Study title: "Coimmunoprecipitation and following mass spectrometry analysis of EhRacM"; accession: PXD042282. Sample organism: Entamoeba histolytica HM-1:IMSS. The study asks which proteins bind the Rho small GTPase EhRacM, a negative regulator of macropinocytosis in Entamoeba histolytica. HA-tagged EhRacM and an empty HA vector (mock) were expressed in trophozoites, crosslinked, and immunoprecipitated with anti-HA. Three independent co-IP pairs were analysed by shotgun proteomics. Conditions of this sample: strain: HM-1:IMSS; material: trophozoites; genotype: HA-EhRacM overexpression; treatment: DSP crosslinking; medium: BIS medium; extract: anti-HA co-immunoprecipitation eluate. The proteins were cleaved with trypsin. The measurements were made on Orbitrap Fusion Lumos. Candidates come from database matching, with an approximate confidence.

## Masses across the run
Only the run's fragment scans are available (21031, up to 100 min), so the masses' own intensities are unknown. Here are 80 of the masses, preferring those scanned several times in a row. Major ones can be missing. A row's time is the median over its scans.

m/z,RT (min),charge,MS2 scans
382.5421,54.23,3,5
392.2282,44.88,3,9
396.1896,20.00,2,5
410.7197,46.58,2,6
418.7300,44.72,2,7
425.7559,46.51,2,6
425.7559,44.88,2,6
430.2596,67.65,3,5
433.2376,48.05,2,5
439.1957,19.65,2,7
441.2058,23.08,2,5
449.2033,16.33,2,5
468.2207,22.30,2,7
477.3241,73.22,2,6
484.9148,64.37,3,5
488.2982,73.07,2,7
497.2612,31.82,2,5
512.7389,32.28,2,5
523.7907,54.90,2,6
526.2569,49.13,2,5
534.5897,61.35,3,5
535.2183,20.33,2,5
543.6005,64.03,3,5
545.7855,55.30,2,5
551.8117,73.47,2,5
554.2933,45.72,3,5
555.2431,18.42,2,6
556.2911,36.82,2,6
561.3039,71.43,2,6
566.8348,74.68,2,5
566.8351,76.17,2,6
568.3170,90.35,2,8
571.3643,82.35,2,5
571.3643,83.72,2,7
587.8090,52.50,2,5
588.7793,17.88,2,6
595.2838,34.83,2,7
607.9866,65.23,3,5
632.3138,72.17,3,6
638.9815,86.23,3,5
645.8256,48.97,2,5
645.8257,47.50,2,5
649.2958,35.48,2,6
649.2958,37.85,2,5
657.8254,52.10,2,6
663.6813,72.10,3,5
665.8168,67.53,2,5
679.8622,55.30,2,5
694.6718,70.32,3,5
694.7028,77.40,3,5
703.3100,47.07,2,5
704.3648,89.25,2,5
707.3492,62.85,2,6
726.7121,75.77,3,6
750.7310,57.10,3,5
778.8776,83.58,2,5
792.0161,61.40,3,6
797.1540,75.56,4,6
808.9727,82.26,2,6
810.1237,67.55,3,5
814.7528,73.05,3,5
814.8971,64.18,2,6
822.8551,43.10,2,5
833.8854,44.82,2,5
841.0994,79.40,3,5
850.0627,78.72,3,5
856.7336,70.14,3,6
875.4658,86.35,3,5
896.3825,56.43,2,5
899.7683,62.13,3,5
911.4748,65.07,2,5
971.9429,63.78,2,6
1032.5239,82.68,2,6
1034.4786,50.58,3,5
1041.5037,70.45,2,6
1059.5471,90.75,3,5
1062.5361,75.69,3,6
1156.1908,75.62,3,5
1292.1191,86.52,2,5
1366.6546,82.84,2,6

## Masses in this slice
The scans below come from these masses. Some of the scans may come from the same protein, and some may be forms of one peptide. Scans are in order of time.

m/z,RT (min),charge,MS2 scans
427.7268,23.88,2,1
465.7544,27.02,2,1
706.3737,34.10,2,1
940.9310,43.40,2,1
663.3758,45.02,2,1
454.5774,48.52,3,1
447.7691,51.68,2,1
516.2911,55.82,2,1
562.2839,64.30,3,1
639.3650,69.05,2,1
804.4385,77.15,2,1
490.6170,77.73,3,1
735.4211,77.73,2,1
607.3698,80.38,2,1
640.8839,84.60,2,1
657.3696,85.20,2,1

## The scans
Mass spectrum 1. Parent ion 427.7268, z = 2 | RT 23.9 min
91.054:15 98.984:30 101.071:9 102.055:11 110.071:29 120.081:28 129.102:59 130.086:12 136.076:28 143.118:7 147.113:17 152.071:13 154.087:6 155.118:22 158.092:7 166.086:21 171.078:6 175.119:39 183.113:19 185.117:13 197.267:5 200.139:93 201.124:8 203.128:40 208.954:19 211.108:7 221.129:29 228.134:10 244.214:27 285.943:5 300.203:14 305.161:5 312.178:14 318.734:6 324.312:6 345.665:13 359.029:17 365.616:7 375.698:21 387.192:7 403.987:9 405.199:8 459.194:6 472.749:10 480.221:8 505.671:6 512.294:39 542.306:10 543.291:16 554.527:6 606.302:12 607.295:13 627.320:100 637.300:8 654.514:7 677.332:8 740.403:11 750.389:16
Rank 1: NIDSIHR
Reliability: 99%
Next best: none found
Matched peaks:
175.12	y1 +R
312.18	y2 +H
512.29	y4 +SI
627.32	y5 +D
740.40	y6 +I
228.13	b2 +NI
158.09	y1-NH3
305.16	y5-H2O 2+
211.11	b2-NH3
200.14	a2
110.07	imm H

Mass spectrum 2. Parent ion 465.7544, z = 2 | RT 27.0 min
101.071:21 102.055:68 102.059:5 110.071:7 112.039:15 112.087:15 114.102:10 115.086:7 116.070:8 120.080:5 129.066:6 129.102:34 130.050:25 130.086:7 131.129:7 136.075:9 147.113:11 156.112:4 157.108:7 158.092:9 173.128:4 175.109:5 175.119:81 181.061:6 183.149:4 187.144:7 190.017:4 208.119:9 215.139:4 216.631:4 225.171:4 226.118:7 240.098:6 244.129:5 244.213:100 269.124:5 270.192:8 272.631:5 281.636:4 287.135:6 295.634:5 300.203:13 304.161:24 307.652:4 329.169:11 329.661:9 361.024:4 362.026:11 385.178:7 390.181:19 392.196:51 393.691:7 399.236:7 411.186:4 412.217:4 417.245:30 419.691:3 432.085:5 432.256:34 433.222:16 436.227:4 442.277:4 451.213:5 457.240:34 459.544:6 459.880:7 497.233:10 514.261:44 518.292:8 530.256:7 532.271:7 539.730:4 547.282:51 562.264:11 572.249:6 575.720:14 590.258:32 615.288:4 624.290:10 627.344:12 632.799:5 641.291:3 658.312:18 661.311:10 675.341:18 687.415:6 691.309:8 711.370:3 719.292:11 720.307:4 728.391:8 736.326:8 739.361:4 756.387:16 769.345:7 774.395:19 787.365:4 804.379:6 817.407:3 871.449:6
Rank 1: RIEDIER
Reliability: 99%
Next best: none found
Matched peaks:
175.12	y1 +R
304.16	y2 +E
417.25	y3 +I
532.27	y4 +D
661.31	y5 +E
774.40	y6 +I
270.19	b2 +RI
399.24	b3 +E
514.26	b4 +D
627.34	b5 +I
756.39	b6 +E
157.11	y1-H2O
158.09	y1-NH3
287.14	y2-NH3
497.23	b4-NH3
739.36	b6-NH3
728.39	a6
457.24	parent-NH3 2+
102.06	imm E
112.09	imm R-NH3

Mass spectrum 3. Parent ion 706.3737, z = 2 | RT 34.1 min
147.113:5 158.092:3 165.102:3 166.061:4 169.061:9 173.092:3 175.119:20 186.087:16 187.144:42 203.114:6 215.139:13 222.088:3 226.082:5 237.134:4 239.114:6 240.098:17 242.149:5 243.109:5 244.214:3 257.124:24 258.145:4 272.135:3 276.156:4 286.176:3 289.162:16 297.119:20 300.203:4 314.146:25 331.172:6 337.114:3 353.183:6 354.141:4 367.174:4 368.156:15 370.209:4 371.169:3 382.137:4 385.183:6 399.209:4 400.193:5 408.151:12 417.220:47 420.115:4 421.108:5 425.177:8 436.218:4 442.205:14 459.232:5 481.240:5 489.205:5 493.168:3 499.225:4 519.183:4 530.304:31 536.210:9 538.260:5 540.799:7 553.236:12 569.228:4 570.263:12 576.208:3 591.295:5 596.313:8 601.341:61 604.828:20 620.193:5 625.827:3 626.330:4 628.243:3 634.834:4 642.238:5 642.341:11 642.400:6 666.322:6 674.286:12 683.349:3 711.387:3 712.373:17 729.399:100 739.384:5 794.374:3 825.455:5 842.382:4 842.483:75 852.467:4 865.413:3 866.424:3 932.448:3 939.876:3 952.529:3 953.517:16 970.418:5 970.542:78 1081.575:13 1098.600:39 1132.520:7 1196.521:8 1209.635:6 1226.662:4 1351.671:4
Rank 1: ANQQQIQAIQNR
Reliability: 99%
Next best: none found
Matched peaks:
175.12	y1 +R
289.16	y2 +N
417.22	y3 +Q
530.30	y4 +I
601.34	y5 +A
729.40	y6 +Q
842.48	y7 +I
970.54	y8 +Q
1098.60	y9 +Q
1226.66	y10 +Q
186.09	b2 +AN
314.15	b3 +Q
442.21	b4 +Q
570.26	b5 +Q
683.35	b6 +I
272.14	y2-NH3
399.21	y3-H2O
400.19	y3-NH3
712.37	y6-NH3
825.46	y7-NH3
953.52	y8-NH3
1081.58	y9-NH3
1209.64	y10-NH3
169.06	b2-NH3
297.12	b3-NH3
425.18	b4-NH3
553.24	b5-NH3
666.32	b6-NH3
794.37	b7-NH3
865.41	b8-NH3
158.09	a2
242.15	int. QI
243.11	int. NQ
257.12	int. QQ
370.21	int. QQI
371.17	int. NQQ
385.18	int. QQQ
499.23	int. NQQQ
866.42	b8-NH3 13C

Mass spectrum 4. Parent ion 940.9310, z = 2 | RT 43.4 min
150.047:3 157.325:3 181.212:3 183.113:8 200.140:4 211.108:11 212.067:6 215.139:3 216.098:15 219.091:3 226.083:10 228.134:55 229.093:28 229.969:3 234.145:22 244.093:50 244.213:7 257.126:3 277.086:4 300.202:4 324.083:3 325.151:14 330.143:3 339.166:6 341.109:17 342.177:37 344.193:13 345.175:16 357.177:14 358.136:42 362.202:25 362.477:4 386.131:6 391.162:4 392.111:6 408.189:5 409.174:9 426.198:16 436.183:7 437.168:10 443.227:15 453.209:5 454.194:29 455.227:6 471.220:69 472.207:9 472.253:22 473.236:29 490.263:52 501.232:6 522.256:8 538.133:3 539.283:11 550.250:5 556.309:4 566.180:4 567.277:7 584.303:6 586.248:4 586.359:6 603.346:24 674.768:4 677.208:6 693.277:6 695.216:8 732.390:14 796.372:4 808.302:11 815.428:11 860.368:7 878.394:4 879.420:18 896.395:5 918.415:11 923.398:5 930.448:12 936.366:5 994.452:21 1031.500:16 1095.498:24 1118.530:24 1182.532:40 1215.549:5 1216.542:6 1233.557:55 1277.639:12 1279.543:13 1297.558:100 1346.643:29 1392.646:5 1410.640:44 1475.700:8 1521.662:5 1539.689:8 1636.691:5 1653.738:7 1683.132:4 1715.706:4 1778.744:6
Rank 1: INNEIDSTDM[Oxidation]EIQQSK
Reliability: 99%
Next best: none found
Matched peaks:
234.15	y2 +SK
362.20	y3 +Q
490.26	y4 +Q
603.35	y5 +I
732.39	y6 +E
879.42	y7 +M[Oxidation]
994.45	y8 +D
1095.50	y9 +T
1182.53	y10 +S
1297.56	y11 +D
1410.64	y12 +I
1539.69	y13 +E
1653.74	y14 +N
228.13	b2 +IN
342.18	b3 +N
471.22	b4 +E
584.30	b5 +I
344.19	y3-H2O
345.18	y3-NH3
472.25	y4-H2O
473.24	y4-NH3
815.43	y7-CH4SO
930.45	y8-CH4SO
1031.50	y9-CH4SO
1118.53	y10-CH4SO
1233.56	y11-CH4SO
1279.54	y11-H2O
1346.64	y12-CH4SO
1521.66	y13-H2O
1636.69	y14-NH3
211.11	b2-NH3
325.15	b3-NH3
453.21	b4-H2O
454.19	b4-NH3
567.28	b5-NH3
200.14	a2
443.23	a4
556.31	a5
216.10	int. QS
226.08	int. NE-H2O
229.09	int. NN
244.09	int. NE
257.13	int. QQ
277.09	int. M[Oxidation]E
339.17	int. NEI-H2O
357.18	int. NEI
358.14	int. NNE
392.11	int. DM[Oxidation]E
472.21	int. NEID

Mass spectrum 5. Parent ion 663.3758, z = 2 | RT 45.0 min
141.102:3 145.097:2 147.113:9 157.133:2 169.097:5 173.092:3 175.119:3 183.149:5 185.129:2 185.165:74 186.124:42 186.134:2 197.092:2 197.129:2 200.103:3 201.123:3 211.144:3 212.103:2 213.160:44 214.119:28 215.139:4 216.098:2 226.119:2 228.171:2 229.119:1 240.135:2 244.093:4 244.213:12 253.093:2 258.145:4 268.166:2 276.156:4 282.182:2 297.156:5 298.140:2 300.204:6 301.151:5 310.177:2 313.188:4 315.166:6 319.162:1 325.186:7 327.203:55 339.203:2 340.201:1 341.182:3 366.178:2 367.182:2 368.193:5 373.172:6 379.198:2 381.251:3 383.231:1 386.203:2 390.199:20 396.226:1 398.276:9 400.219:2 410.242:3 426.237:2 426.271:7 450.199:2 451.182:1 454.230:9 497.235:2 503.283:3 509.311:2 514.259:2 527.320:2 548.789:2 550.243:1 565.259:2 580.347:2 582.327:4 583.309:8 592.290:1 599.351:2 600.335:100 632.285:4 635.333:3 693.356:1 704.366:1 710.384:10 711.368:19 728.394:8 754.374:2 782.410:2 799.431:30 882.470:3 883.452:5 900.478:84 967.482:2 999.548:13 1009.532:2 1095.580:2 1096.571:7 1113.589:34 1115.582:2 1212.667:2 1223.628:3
Rank 1: LVNVTAQPINEK
Reliability: 99%
Next best: none found
Matched peaks:
147.11	y1 +K
276.16	y2 +E
390.20	y3 +N
503.28	y4 +I
600.34	y5 +P
728.39	y6 +Q
799.43	y7 +A
400.22	y7 2+
900.48	y8 +T
999.55	y9 +V
1113.59	y10 +N
1212.67	y11 +V
213.16	b2 +LV
327.20	b3 +N
426.27	b4 +V
527.32	b5 +T
258.15	y2-H2O
373.17	y3-NH3
582.33	y5-H2O
583.31	y5-NH3
710.38	y6-H2O
711.37	y6-NH3
782.41	y7-NH3
882.47	y8-H2O
883.45	y8-NH3
1095.58	y10-H2O
1096.57	y10-NH3
548.79	y10-NH3 2+
310.18	b3-NH3
509.31	b5-H2O
580.35	b6-H2O
185.17	a2
398.28	a4
145.10	int. TA-CO
173.09	int. TA
183.15	int. PI-CO
186.12	int. VN-CO
200.10	int. AQ
201.12	int. VT
211.14	int. PI
214.12	int. VN
216.10	int. NE-CO
226.12	int. QP
244.09	int. NE
297.16	int. AQP
301.15	int. TAQ
313.19	int. VNV
315.17	int. NVT
325.19	int. PIN
339.20	int. QPI
386.20	int. NVTA
410.24	int. AQPI
454.23	int. PINE

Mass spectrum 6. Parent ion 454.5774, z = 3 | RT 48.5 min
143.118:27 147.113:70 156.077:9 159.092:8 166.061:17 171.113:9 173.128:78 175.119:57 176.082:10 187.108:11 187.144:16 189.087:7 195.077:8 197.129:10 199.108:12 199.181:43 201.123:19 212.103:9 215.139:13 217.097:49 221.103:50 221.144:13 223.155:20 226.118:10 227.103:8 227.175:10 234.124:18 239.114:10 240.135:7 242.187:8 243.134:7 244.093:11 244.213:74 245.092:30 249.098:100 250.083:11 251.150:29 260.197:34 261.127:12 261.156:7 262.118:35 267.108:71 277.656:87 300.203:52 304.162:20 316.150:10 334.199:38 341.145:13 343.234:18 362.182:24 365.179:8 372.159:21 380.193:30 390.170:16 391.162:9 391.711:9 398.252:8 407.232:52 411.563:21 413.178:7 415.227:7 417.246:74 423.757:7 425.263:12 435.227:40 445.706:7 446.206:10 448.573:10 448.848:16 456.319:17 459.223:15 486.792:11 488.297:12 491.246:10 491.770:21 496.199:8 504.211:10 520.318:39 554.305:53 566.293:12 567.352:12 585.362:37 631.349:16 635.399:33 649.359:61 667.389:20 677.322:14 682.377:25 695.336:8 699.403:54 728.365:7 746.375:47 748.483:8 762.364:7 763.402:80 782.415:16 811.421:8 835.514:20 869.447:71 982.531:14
Rank 1: EHIISDLHLER
Reliability: 99%
Next best: none found
Matched peaks:
175.12	y1 +R
304.16	y2 +E
417.25	y3 +L
554.31	y4 +H
277.66	y4 2+
667.39	y5 +L
334.20	y5 2+
782.42	y6 +D
391.71	y6 2+
869.45	y7 +S
435.23	y7 2+
982.53	y8 +I
491.77	y8 2+
411.56	y10 3+ +HI
267.11	b2 +EH
380.19	b3 +I
695.34	b6 +ISD
249.10	b2-H2O
362.18	b3-H2O
677.32	b6-H2O
239.11	a2
448.57	parent-H2O 3+
316.15	int. ISD

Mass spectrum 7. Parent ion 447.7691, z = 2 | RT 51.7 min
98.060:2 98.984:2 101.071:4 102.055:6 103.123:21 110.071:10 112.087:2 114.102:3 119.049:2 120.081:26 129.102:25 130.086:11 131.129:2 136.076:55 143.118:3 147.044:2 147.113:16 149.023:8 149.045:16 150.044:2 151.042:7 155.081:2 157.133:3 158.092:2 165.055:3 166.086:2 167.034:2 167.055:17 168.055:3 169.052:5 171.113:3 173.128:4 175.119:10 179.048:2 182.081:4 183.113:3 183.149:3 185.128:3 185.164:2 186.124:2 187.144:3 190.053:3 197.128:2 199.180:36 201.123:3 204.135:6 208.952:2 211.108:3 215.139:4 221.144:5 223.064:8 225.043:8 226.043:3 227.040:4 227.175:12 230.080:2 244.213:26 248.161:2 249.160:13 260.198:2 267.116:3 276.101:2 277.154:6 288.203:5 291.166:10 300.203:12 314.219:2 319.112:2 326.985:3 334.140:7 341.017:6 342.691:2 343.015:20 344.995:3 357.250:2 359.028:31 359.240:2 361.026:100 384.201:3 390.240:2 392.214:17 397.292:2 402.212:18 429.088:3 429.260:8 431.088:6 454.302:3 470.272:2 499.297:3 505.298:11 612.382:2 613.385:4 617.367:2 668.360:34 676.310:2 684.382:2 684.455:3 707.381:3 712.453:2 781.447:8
Rank 1: LLYLTSGK
Reliability: 99%
Next best: none found
Matched peaks:
147.11	y1 +K
204.14	y2 +G
291.17	y3 +S
392.21	y4 +T
505.30	y5 +L
668.36	y6 +Y
781.45	y7 +L
227.18	b2 +LL
390.24	b3 +Y
129.10	y1-H2O
130.09	y1-NH3
186.12	y2-H2O
199.18	a2
136.08	imm Y

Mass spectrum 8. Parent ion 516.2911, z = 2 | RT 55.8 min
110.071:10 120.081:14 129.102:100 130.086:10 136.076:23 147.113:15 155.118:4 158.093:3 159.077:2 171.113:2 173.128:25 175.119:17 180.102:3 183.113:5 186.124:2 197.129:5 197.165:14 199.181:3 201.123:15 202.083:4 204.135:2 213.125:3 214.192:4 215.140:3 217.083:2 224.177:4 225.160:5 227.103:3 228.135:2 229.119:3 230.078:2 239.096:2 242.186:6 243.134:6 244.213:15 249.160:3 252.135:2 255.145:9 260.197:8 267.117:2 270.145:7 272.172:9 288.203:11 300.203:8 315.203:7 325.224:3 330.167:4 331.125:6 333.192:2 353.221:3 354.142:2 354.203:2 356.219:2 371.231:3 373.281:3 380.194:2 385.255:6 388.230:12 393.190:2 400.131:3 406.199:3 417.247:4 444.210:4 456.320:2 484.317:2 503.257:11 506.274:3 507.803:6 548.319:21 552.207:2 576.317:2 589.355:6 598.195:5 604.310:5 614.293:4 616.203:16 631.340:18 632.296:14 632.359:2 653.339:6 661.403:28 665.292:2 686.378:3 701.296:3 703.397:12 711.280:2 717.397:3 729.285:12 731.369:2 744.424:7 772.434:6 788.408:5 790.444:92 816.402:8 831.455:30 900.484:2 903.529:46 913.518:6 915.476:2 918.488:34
Rank 1: ISSLDVELR
Reliability: 99%
Next best: none found
Matched peaks:
175.12	y1 +R
288.20	y2 +L
417.25	y3 +E
631.34	y5 +DV
744.42	y6 +L
831.46	y7 +S
918.49	y8 +S
201.12	b2 +IS
158.09	y1-NH3
900.48	y8-H2O
183.11	b2-H2O
270.15	b3-H2O
173.13	a2
Likely co-fragmented peptide: TGPHIFYVEDGGVR, charge 3, m/z 516.26; its peaks: b2 159.08, y4 388.23, b4 393.19, y5 503.26, b5 506.27, y6 632.30, b6 653.34, y7 731.37, b7 816.40, b8 915.48

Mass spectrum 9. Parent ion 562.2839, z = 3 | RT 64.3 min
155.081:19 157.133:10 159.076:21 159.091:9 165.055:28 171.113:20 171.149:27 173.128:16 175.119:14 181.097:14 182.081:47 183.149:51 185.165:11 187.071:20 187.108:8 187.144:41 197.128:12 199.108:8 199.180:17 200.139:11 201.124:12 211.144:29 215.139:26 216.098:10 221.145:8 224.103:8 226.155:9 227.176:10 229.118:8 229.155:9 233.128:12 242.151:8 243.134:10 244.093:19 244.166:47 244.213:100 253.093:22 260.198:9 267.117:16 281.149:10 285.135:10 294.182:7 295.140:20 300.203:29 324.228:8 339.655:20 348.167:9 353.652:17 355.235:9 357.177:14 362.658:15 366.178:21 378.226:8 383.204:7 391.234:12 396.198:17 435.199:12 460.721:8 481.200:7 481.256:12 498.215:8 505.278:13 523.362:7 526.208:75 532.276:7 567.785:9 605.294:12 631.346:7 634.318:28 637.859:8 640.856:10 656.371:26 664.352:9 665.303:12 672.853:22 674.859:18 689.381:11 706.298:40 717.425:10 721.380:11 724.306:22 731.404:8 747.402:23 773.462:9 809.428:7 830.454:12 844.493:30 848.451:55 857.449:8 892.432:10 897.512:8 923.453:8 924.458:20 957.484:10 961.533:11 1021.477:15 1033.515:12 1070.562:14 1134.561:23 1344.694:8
Rank 1: HDIC[Carbamidomethyl]PTITLENFPK
Reliability: 99%
Next best: none found
Matched peaks:
244.17	y2 +PK
391.23	y3 +F
505.28	y4 +N
634.32	y5 +E
747.40	y6 +L
848.45	y7 +T
961.53	y8 +I
253.09	b2 +HD
366.18	b3 +I
526.21	b4 +C[Carbamidomethyl]
724.31	b6 +PT
362.66	b6 2+
226.16	y2-H2O
348.17	b3-H2O
706.30	b6-H2O
353.65	b6-H2O 2+
460.72	b8-H2O 2+
1033.52	b9-H2O
498.22	a4
357.18	int. LEN

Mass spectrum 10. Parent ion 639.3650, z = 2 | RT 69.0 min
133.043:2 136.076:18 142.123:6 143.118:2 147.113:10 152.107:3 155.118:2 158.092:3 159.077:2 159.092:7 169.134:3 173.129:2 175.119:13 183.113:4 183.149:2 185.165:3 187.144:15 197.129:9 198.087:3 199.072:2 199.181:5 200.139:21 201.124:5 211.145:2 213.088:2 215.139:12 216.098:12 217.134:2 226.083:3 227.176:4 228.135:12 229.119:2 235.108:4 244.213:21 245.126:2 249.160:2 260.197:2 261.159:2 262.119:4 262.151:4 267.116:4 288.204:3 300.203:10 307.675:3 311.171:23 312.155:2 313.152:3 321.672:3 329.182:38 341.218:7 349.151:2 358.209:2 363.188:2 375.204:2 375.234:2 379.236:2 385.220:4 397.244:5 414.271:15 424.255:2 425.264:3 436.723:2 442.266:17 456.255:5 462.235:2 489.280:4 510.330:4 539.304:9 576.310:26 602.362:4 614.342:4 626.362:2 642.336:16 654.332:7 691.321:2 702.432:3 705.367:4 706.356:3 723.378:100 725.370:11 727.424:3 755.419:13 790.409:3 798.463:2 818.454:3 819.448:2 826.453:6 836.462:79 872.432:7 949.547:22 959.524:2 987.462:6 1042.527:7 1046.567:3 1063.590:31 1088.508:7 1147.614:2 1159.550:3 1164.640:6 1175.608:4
Rank 1: LTNLIFSNISR
Reliability: 99%
Next best: none found
Matched peaks:
175.12	y1 +R
262.15	y2 +S
375.23	y3 +I
489.28	y4 +N
576.31	y5 +S
723.38	y6 +F
836.46	y7 +I
949.55	y8 +L
1063.59	y9 +N
1164.64	y10 +T
215.14	b2 +LT
329.18	b3 +N
442.27	b4 +L
158.09	y1-NH3
245.13	y2-NH3
358.21	y3-NH3
705.37	y6-H2O
706.36	y6-NH3
818.45	y7-H2O
1046.57	y9-NH3
1147.61	y10-NH3
197.13	b2-H2O
311.17	b3-H2O
312.16	b3-NH3
424.26	b4-H2O
187.14	a2
414.27	a4
173.13	int. IS-CO
183.11	int. IS-H2O
198.09	int. TN-H2O
199.18	int. LI-CO
200.14	int. NL-CO
201.12	int. IS
216.10	int. TN
227.18	int. LI
228.14	int. NL
235.11	int. FS
261.16	int. IF
341.22	int. NLI
349.15	int. FSN
462.24	int. IFSN

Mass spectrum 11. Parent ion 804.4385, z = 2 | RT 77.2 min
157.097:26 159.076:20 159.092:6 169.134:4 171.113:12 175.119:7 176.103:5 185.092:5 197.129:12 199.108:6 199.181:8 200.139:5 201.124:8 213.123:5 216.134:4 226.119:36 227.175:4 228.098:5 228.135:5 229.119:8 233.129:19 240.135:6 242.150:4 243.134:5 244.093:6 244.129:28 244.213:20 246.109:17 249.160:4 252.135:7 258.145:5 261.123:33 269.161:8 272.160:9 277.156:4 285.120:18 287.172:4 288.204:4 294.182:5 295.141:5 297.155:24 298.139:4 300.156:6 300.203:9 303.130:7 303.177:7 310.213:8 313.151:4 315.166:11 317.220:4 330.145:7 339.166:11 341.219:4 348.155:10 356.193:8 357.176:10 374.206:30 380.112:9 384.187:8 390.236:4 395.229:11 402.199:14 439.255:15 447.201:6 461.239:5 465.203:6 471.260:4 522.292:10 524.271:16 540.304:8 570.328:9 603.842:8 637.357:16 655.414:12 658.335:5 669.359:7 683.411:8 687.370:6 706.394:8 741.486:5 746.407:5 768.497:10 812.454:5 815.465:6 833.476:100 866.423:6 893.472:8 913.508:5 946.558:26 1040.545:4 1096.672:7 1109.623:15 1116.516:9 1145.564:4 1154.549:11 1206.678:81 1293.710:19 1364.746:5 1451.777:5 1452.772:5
Rank 1: GVSASPYLPVIETFK
Reliability: 99%
Next best: none found
Matched peaks:
294.18	y2 +FK
395.23	y3 +T
524.27	y4 +E
637.36	y5 +I
833.48	y7 +PV
946.56	y8 +L
1109.62	y9 +Y
1206.68	y10 +P
603.84	y10 2+
1293.71	y11 +S
1364.75	y12 +A
1451.78	y13 +S
157.10	b2 +GV
244.13	b3 +S
315.17	b4 +A
402.20	b5 +S
277.16	y2-NH3
815.47	y7-H2O
226.12	b3-H2O
297.16	b4-H2O
384.19	b5-H2O
216.13	a3
287.17	a4
374.21	a5
159.08	int. SA
169.13	int. PV-CO
185.09	int. SP
197.13	int. PV
228.10	int. SAS-H2O
233.13	int. PY-CO
240.14	int. VSA-H2O
243.13	int. IE
246.11	int. SAS
258.15	int. VSA
261.12	int. PY
310.21	int. LPV
330.15	int. SPY-H2O
348.16	int. SPY
439.26	int. PVIE
461.24	int. SPYL
471.26	int. PYLP
540.30	int. PVIET
570.33	int. PYLPV
683.41	int. PYLPVI
687.37	int. PVIETF
1452.77	y13 13C

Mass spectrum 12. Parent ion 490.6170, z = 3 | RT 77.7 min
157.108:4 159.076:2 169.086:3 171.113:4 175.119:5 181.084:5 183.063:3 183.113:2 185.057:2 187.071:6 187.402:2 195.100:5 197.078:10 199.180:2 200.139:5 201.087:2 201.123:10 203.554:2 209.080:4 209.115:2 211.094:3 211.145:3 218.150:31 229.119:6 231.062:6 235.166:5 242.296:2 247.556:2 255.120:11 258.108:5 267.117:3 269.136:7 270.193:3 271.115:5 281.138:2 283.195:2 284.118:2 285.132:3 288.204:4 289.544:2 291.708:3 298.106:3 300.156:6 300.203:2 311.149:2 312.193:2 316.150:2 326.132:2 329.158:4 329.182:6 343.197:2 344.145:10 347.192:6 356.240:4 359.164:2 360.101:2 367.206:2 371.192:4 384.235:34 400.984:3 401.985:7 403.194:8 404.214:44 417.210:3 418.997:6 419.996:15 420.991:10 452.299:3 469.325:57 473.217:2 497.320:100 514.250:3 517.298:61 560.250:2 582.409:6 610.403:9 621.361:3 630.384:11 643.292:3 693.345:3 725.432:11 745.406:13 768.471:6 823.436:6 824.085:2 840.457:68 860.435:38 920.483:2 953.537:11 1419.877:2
Rank 1: RLNIIDDILGEAK
Reliability: 99%
Next best: none found
Matched peaks:
218.15	y2 +AK
347.19	y3 +E
404.21	y4 +G
517.30	y5 +L
630.38	y6 +I
745.41	y7 +D
860.44	y8 +D
270.19	b2 +RL
384.24	b3 +N
497.32	b4 +I
610.40	b5 +I
725.43	b6 +D
840.46	b7 +D
953.54	b8 +I
200.14	y2-H2O
201.12	y2-NH3
329.18	y3-H2O
367.21	b3-NH3
823.44	b7-NH3
356.24	a3
469.33	a4
582.41	a5
159.08	int. GE-CO
171.11	int. LG
187.07	int. GE
201.09	int. EA
229.12	int. ID
231.06	int. DD
258.11	int. GEA
300.16	int. LGE
344.15	int. IDD
371.19	int. LGEA

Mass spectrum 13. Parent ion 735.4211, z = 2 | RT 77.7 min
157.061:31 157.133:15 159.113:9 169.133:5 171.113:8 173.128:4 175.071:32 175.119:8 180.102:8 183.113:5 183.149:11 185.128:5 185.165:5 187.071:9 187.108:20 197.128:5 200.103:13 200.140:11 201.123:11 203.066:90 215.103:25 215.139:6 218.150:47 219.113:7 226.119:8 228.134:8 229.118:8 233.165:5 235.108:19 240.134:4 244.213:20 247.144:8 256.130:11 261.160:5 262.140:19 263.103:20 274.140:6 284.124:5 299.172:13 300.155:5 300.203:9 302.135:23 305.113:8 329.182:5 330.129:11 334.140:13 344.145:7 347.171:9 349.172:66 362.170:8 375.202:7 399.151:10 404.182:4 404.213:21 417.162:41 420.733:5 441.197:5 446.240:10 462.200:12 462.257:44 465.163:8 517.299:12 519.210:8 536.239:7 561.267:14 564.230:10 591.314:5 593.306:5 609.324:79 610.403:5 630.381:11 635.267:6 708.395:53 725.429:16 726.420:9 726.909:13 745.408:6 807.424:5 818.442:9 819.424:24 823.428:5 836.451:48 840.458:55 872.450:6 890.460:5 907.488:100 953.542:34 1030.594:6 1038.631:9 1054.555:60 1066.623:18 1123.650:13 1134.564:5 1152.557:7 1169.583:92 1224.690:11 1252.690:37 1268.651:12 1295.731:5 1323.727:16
The same neutral mass as scan 12, in a different charge state and at about the same time. Shared peaks include scan 12's b6, b7, b8, y2, y4, y5, y6 and y7.
Rank 1: RLNIIDDILGEAK
Reliability: 99%
Next best: none found
Matched peaks:
218.15	y2 +AK
404.21	y4 +GE
517.30	y5 +L
630.38	y6 +I
745.41	y7 +D
610.40	b5
725.43	b6 +D
840.46	b7 +D
420.73	b7 2+
953.54	b8 +I
1066.62	b9 +L
1123.65	b10 +G
1252.69	b11 +E
1323.73	b12 +A
200.14	y2-H2O
201.12	y2-NH3
329.18	y3-H2O
1295.73	y12-H2O
823.43	b7-NH3
1038.63	a9
1224.69	a11
726.42	parent-H2O 2+
726.91	parent-NH3 2+
300.16	int. LGE
344.15	int. IDD
Likely co-fragmented peptide: SDVDFAQVFLSDK, charge 2, m/z 735.86; its peaks: b2 203.07, y2 262.14, b3 302.14, y3 349.17, b4 417.16, y4 462.26, b5 564.23, y5 609.32, b6 635.27, y6 708.40, y7 836.45, y8 907.49, y9 1054.56, y10 1169.58, y11 1268.65

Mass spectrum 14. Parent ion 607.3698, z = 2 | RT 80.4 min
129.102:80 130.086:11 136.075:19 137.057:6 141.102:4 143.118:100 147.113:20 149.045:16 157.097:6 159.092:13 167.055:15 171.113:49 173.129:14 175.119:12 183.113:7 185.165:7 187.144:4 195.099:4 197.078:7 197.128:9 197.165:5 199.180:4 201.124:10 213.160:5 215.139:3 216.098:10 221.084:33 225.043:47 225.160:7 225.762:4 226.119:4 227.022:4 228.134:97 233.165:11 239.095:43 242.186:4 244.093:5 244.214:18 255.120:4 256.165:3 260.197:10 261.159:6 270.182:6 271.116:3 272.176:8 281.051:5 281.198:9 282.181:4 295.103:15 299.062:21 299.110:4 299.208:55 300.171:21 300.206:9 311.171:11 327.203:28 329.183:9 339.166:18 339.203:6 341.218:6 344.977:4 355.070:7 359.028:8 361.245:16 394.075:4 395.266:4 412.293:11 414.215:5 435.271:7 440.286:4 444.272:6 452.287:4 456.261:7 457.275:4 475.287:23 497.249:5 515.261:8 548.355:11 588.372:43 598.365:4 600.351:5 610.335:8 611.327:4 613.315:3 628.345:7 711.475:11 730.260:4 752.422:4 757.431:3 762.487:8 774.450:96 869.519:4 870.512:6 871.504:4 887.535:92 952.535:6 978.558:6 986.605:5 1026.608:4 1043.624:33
Rank 1: GLGVIWLNTLK
Reliability: 99%
Next best: none found
Matched peaks:
147.11	y1 +K
260.20	y2 +L
361.25	y3 +T
475.29	y4 +N
588.37	y5 +L
774.45	y6 +W
887.54	y7 +I
444.27	y7 2+
986.61	y8 +V
1043.62	y9 +G
171.11	b2 +GL
228.13	b3 +G
327.20	b4 +V
440.29	b5 +I
129.10	y1-H2O
130.09	y1-NH3
242.19	y2-H2O
457.28	y4-H2O
757.43	y6-NH3
869.52	y7-H2O
870.51	y7-NH3
143.12	a2
299.21	a4
412.29	a5
598.37	parent-H2O 2+
157.10	int. GV
185.17	int. VI-CO
187.14	int. TL-CO
197.13	int. TL-H2O
213.16	int. VI
215.14	int. TL
216.10	int. NT
270.18	int. LGV
272.18	int. IW-CO
300.17	int. IW
311.17	int. LNT-H2O
329.18	int. LNT
414.22	int. WLN
456.26	int. GVIW
515.26	int. WLNT
159.09	imm W

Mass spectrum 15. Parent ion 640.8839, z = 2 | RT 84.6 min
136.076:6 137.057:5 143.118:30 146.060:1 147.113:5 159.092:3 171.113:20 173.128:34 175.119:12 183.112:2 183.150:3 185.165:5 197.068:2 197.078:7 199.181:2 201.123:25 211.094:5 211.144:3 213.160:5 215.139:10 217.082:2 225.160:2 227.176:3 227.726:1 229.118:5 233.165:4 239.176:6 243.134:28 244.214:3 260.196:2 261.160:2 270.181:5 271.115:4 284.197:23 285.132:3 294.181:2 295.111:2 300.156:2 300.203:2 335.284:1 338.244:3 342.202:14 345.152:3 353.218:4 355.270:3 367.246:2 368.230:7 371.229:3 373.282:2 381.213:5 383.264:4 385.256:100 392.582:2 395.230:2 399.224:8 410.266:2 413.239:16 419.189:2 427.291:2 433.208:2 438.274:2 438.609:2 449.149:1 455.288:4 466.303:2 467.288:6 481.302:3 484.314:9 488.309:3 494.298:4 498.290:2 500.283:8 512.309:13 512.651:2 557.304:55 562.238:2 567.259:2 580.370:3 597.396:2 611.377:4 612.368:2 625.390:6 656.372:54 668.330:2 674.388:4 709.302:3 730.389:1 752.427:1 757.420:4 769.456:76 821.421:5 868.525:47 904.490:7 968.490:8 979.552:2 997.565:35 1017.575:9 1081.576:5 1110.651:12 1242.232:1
Rank 1: GILEVLVGDPLR
Reliability: 99%
Next best: none found
Matched peaks:
175.12	y1 +R
385.26	y3 +PL
500.28	y4 +D
557.30	y5 +G
656.37	y6 +V
769.46	y7 +L
868.53	y8 +V
997.57	y9 +E
1110.65	y10 +L
612.37	y11 2+ +I
171.11	b2 +GI
284.20	b3 +L
413.24	b4 +E
512.31	b5 +V
625.39	b6 +L
367.25	y3-H2O
368.23	y3-NH3
752.43	y7-NH3
979.55	y9-H2O
395.23	b4-H2O
494.30	b5-H2O
143.12	a2
484.31	a5
597.40	a6
183.15	int. PL-CO
185.17	int. VL-CO
199.18	int. IL-CO
201.12	int. EV-CO
211.14	int. PL
213.16	int. VL
215.14	int. LE-CO
227.18	int. IL
229.12	int. EV
243.13	int. LE
270.18	int. LVG
342.20	int. LEV
455.29	int. ILEV

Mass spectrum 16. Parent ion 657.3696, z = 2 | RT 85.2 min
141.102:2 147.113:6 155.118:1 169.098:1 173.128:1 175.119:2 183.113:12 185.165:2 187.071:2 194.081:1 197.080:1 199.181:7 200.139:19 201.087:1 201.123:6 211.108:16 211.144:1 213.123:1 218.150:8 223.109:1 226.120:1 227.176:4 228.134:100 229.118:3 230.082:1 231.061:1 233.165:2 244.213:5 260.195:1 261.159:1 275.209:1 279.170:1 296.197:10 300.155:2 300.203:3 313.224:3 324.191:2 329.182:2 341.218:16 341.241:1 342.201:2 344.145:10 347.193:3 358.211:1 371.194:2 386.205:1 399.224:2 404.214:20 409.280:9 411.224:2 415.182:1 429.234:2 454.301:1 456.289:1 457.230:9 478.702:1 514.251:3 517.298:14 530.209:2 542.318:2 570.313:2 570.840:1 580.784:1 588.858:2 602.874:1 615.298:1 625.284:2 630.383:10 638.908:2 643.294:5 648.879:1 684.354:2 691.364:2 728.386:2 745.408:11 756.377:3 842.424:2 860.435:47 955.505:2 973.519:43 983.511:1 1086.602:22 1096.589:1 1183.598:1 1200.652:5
Compared with scan 13, the neutral mass is about 156.10 Da lighter. The peaks in common include scan 13's y2, y4, y5, y6 and y7. Moved by the same mass: that scan's b5 to 454.30 (b4 here), b7 to 684.35 (b6 here), b11 to 1096.59 (b10 here).
Rank 1: LNIIDDILGEAK
Reliability: 99%
Next best: none found
Matched peaks:
147.11	y1 +K
218.15	y2 +A
347.19	y3 +E
404.21	y4 +G
517.30	y5 +L
630.38	y6 +I
745.41	y7 +D
860.44	y8 +D
973.52	y9 +I
1086.60	y10 +I
1200.65	y11 +N
228.13	b2 +LN
341.22	b3 +I
454.30	b4 +I
684.35	b6 +DD
1096.59	b10
201.12	y2-NH3
329.18	y3-H2O
386.21	y4-H2O
728.39	y7-NH3
842.42	y8-H2O
955.51	y9-H2O
211.11	b2-NH3
324.19	b3-NH3
200.14	a2
313.22	a3
187.07	int. GE
199.18	int. II-CO
201.09	int. EA
227.18	int. II
229.12	int. ID
231.06	int. DD
300.16	int. LGE
342.20	int. IID
344.15	int. IDD
371.19	int. LGEA
399.22	int. DILG
457.23	int. IIDD

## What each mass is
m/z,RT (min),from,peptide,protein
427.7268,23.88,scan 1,NIDSIHR,VPS9 domain-containing protein (C4M3U1)
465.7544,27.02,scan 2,RIEDIER,Axoneme-associated protein mst101 (C4LUC1)
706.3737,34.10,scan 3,ANQQQIQAIQNR,VPS9 domain-containing protein (C4M3U1)
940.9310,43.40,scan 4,INNEIDSTDM[Oxidation]EIQQSK,VPS9 domain-containing protein (C4M3U1)
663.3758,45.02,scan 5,LVNVTAQPINEK,VPS9 domain-containing protein (C4M3U1)
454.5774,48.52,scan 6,EHIISDLHLER,Axoneme-associated protein mst101 (C4LUC1)
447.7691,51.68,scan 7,LLYLTSGK,VPS9 domain-containing protein (C4M3U1)
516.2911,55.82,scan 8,ISSLDVELR,Axoneme-associated protein mst101 (C4LUC1)
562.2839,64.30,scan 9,HDIC[Carbamidomethyl]PTITLENFPK,VPS9 domain-containing protein (C4M3U1)
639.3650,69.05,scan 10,LTNLIFSNISR,VPS9 domain-containing protein (C4M3U1)
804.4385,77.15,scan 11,GVSASPYLPVIETFK,VPS9 domain-containing protein (C4M3U1)
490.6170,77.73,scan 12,RLNIIDDILGEAK,Axoneme-associated protein mst101 (C4LUC1)
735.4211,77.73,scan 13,RLNIIDDILGEAK,Axoneme-associated protein mst101 (C4LUC1)
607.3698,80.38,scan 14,GLGVIWLNTLK,VPS9 domain-containing protein (C4M3U1)
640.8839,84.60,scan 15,GILEVLVGDPLR,VPS9 domain-containing protein (C4M3U1)
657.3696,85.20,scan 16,LNIIDDILGEAK,Axoneme-associated protein mst101 (C4LUC1)

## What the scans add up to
- Scans 1, 3, 4, 5, 7, 9, 10, 11, 14 and 15: 10 peptides of VPS9 domain-containing protein (EHI_163600, C4M3U1). These scans cover residues 40-46, 54-65, 106-125, 163-178, 192-203, 256-266, 344-358 and 580-604 of its 628 residues.
- Scans 2, 6, 8, 12, 13 and 16: 5 peptides of Axoneme-associated protein mst101 (EHI_110740, C4LUC1). These scans cover residues 32-47 and 109-132 of its 863 residues.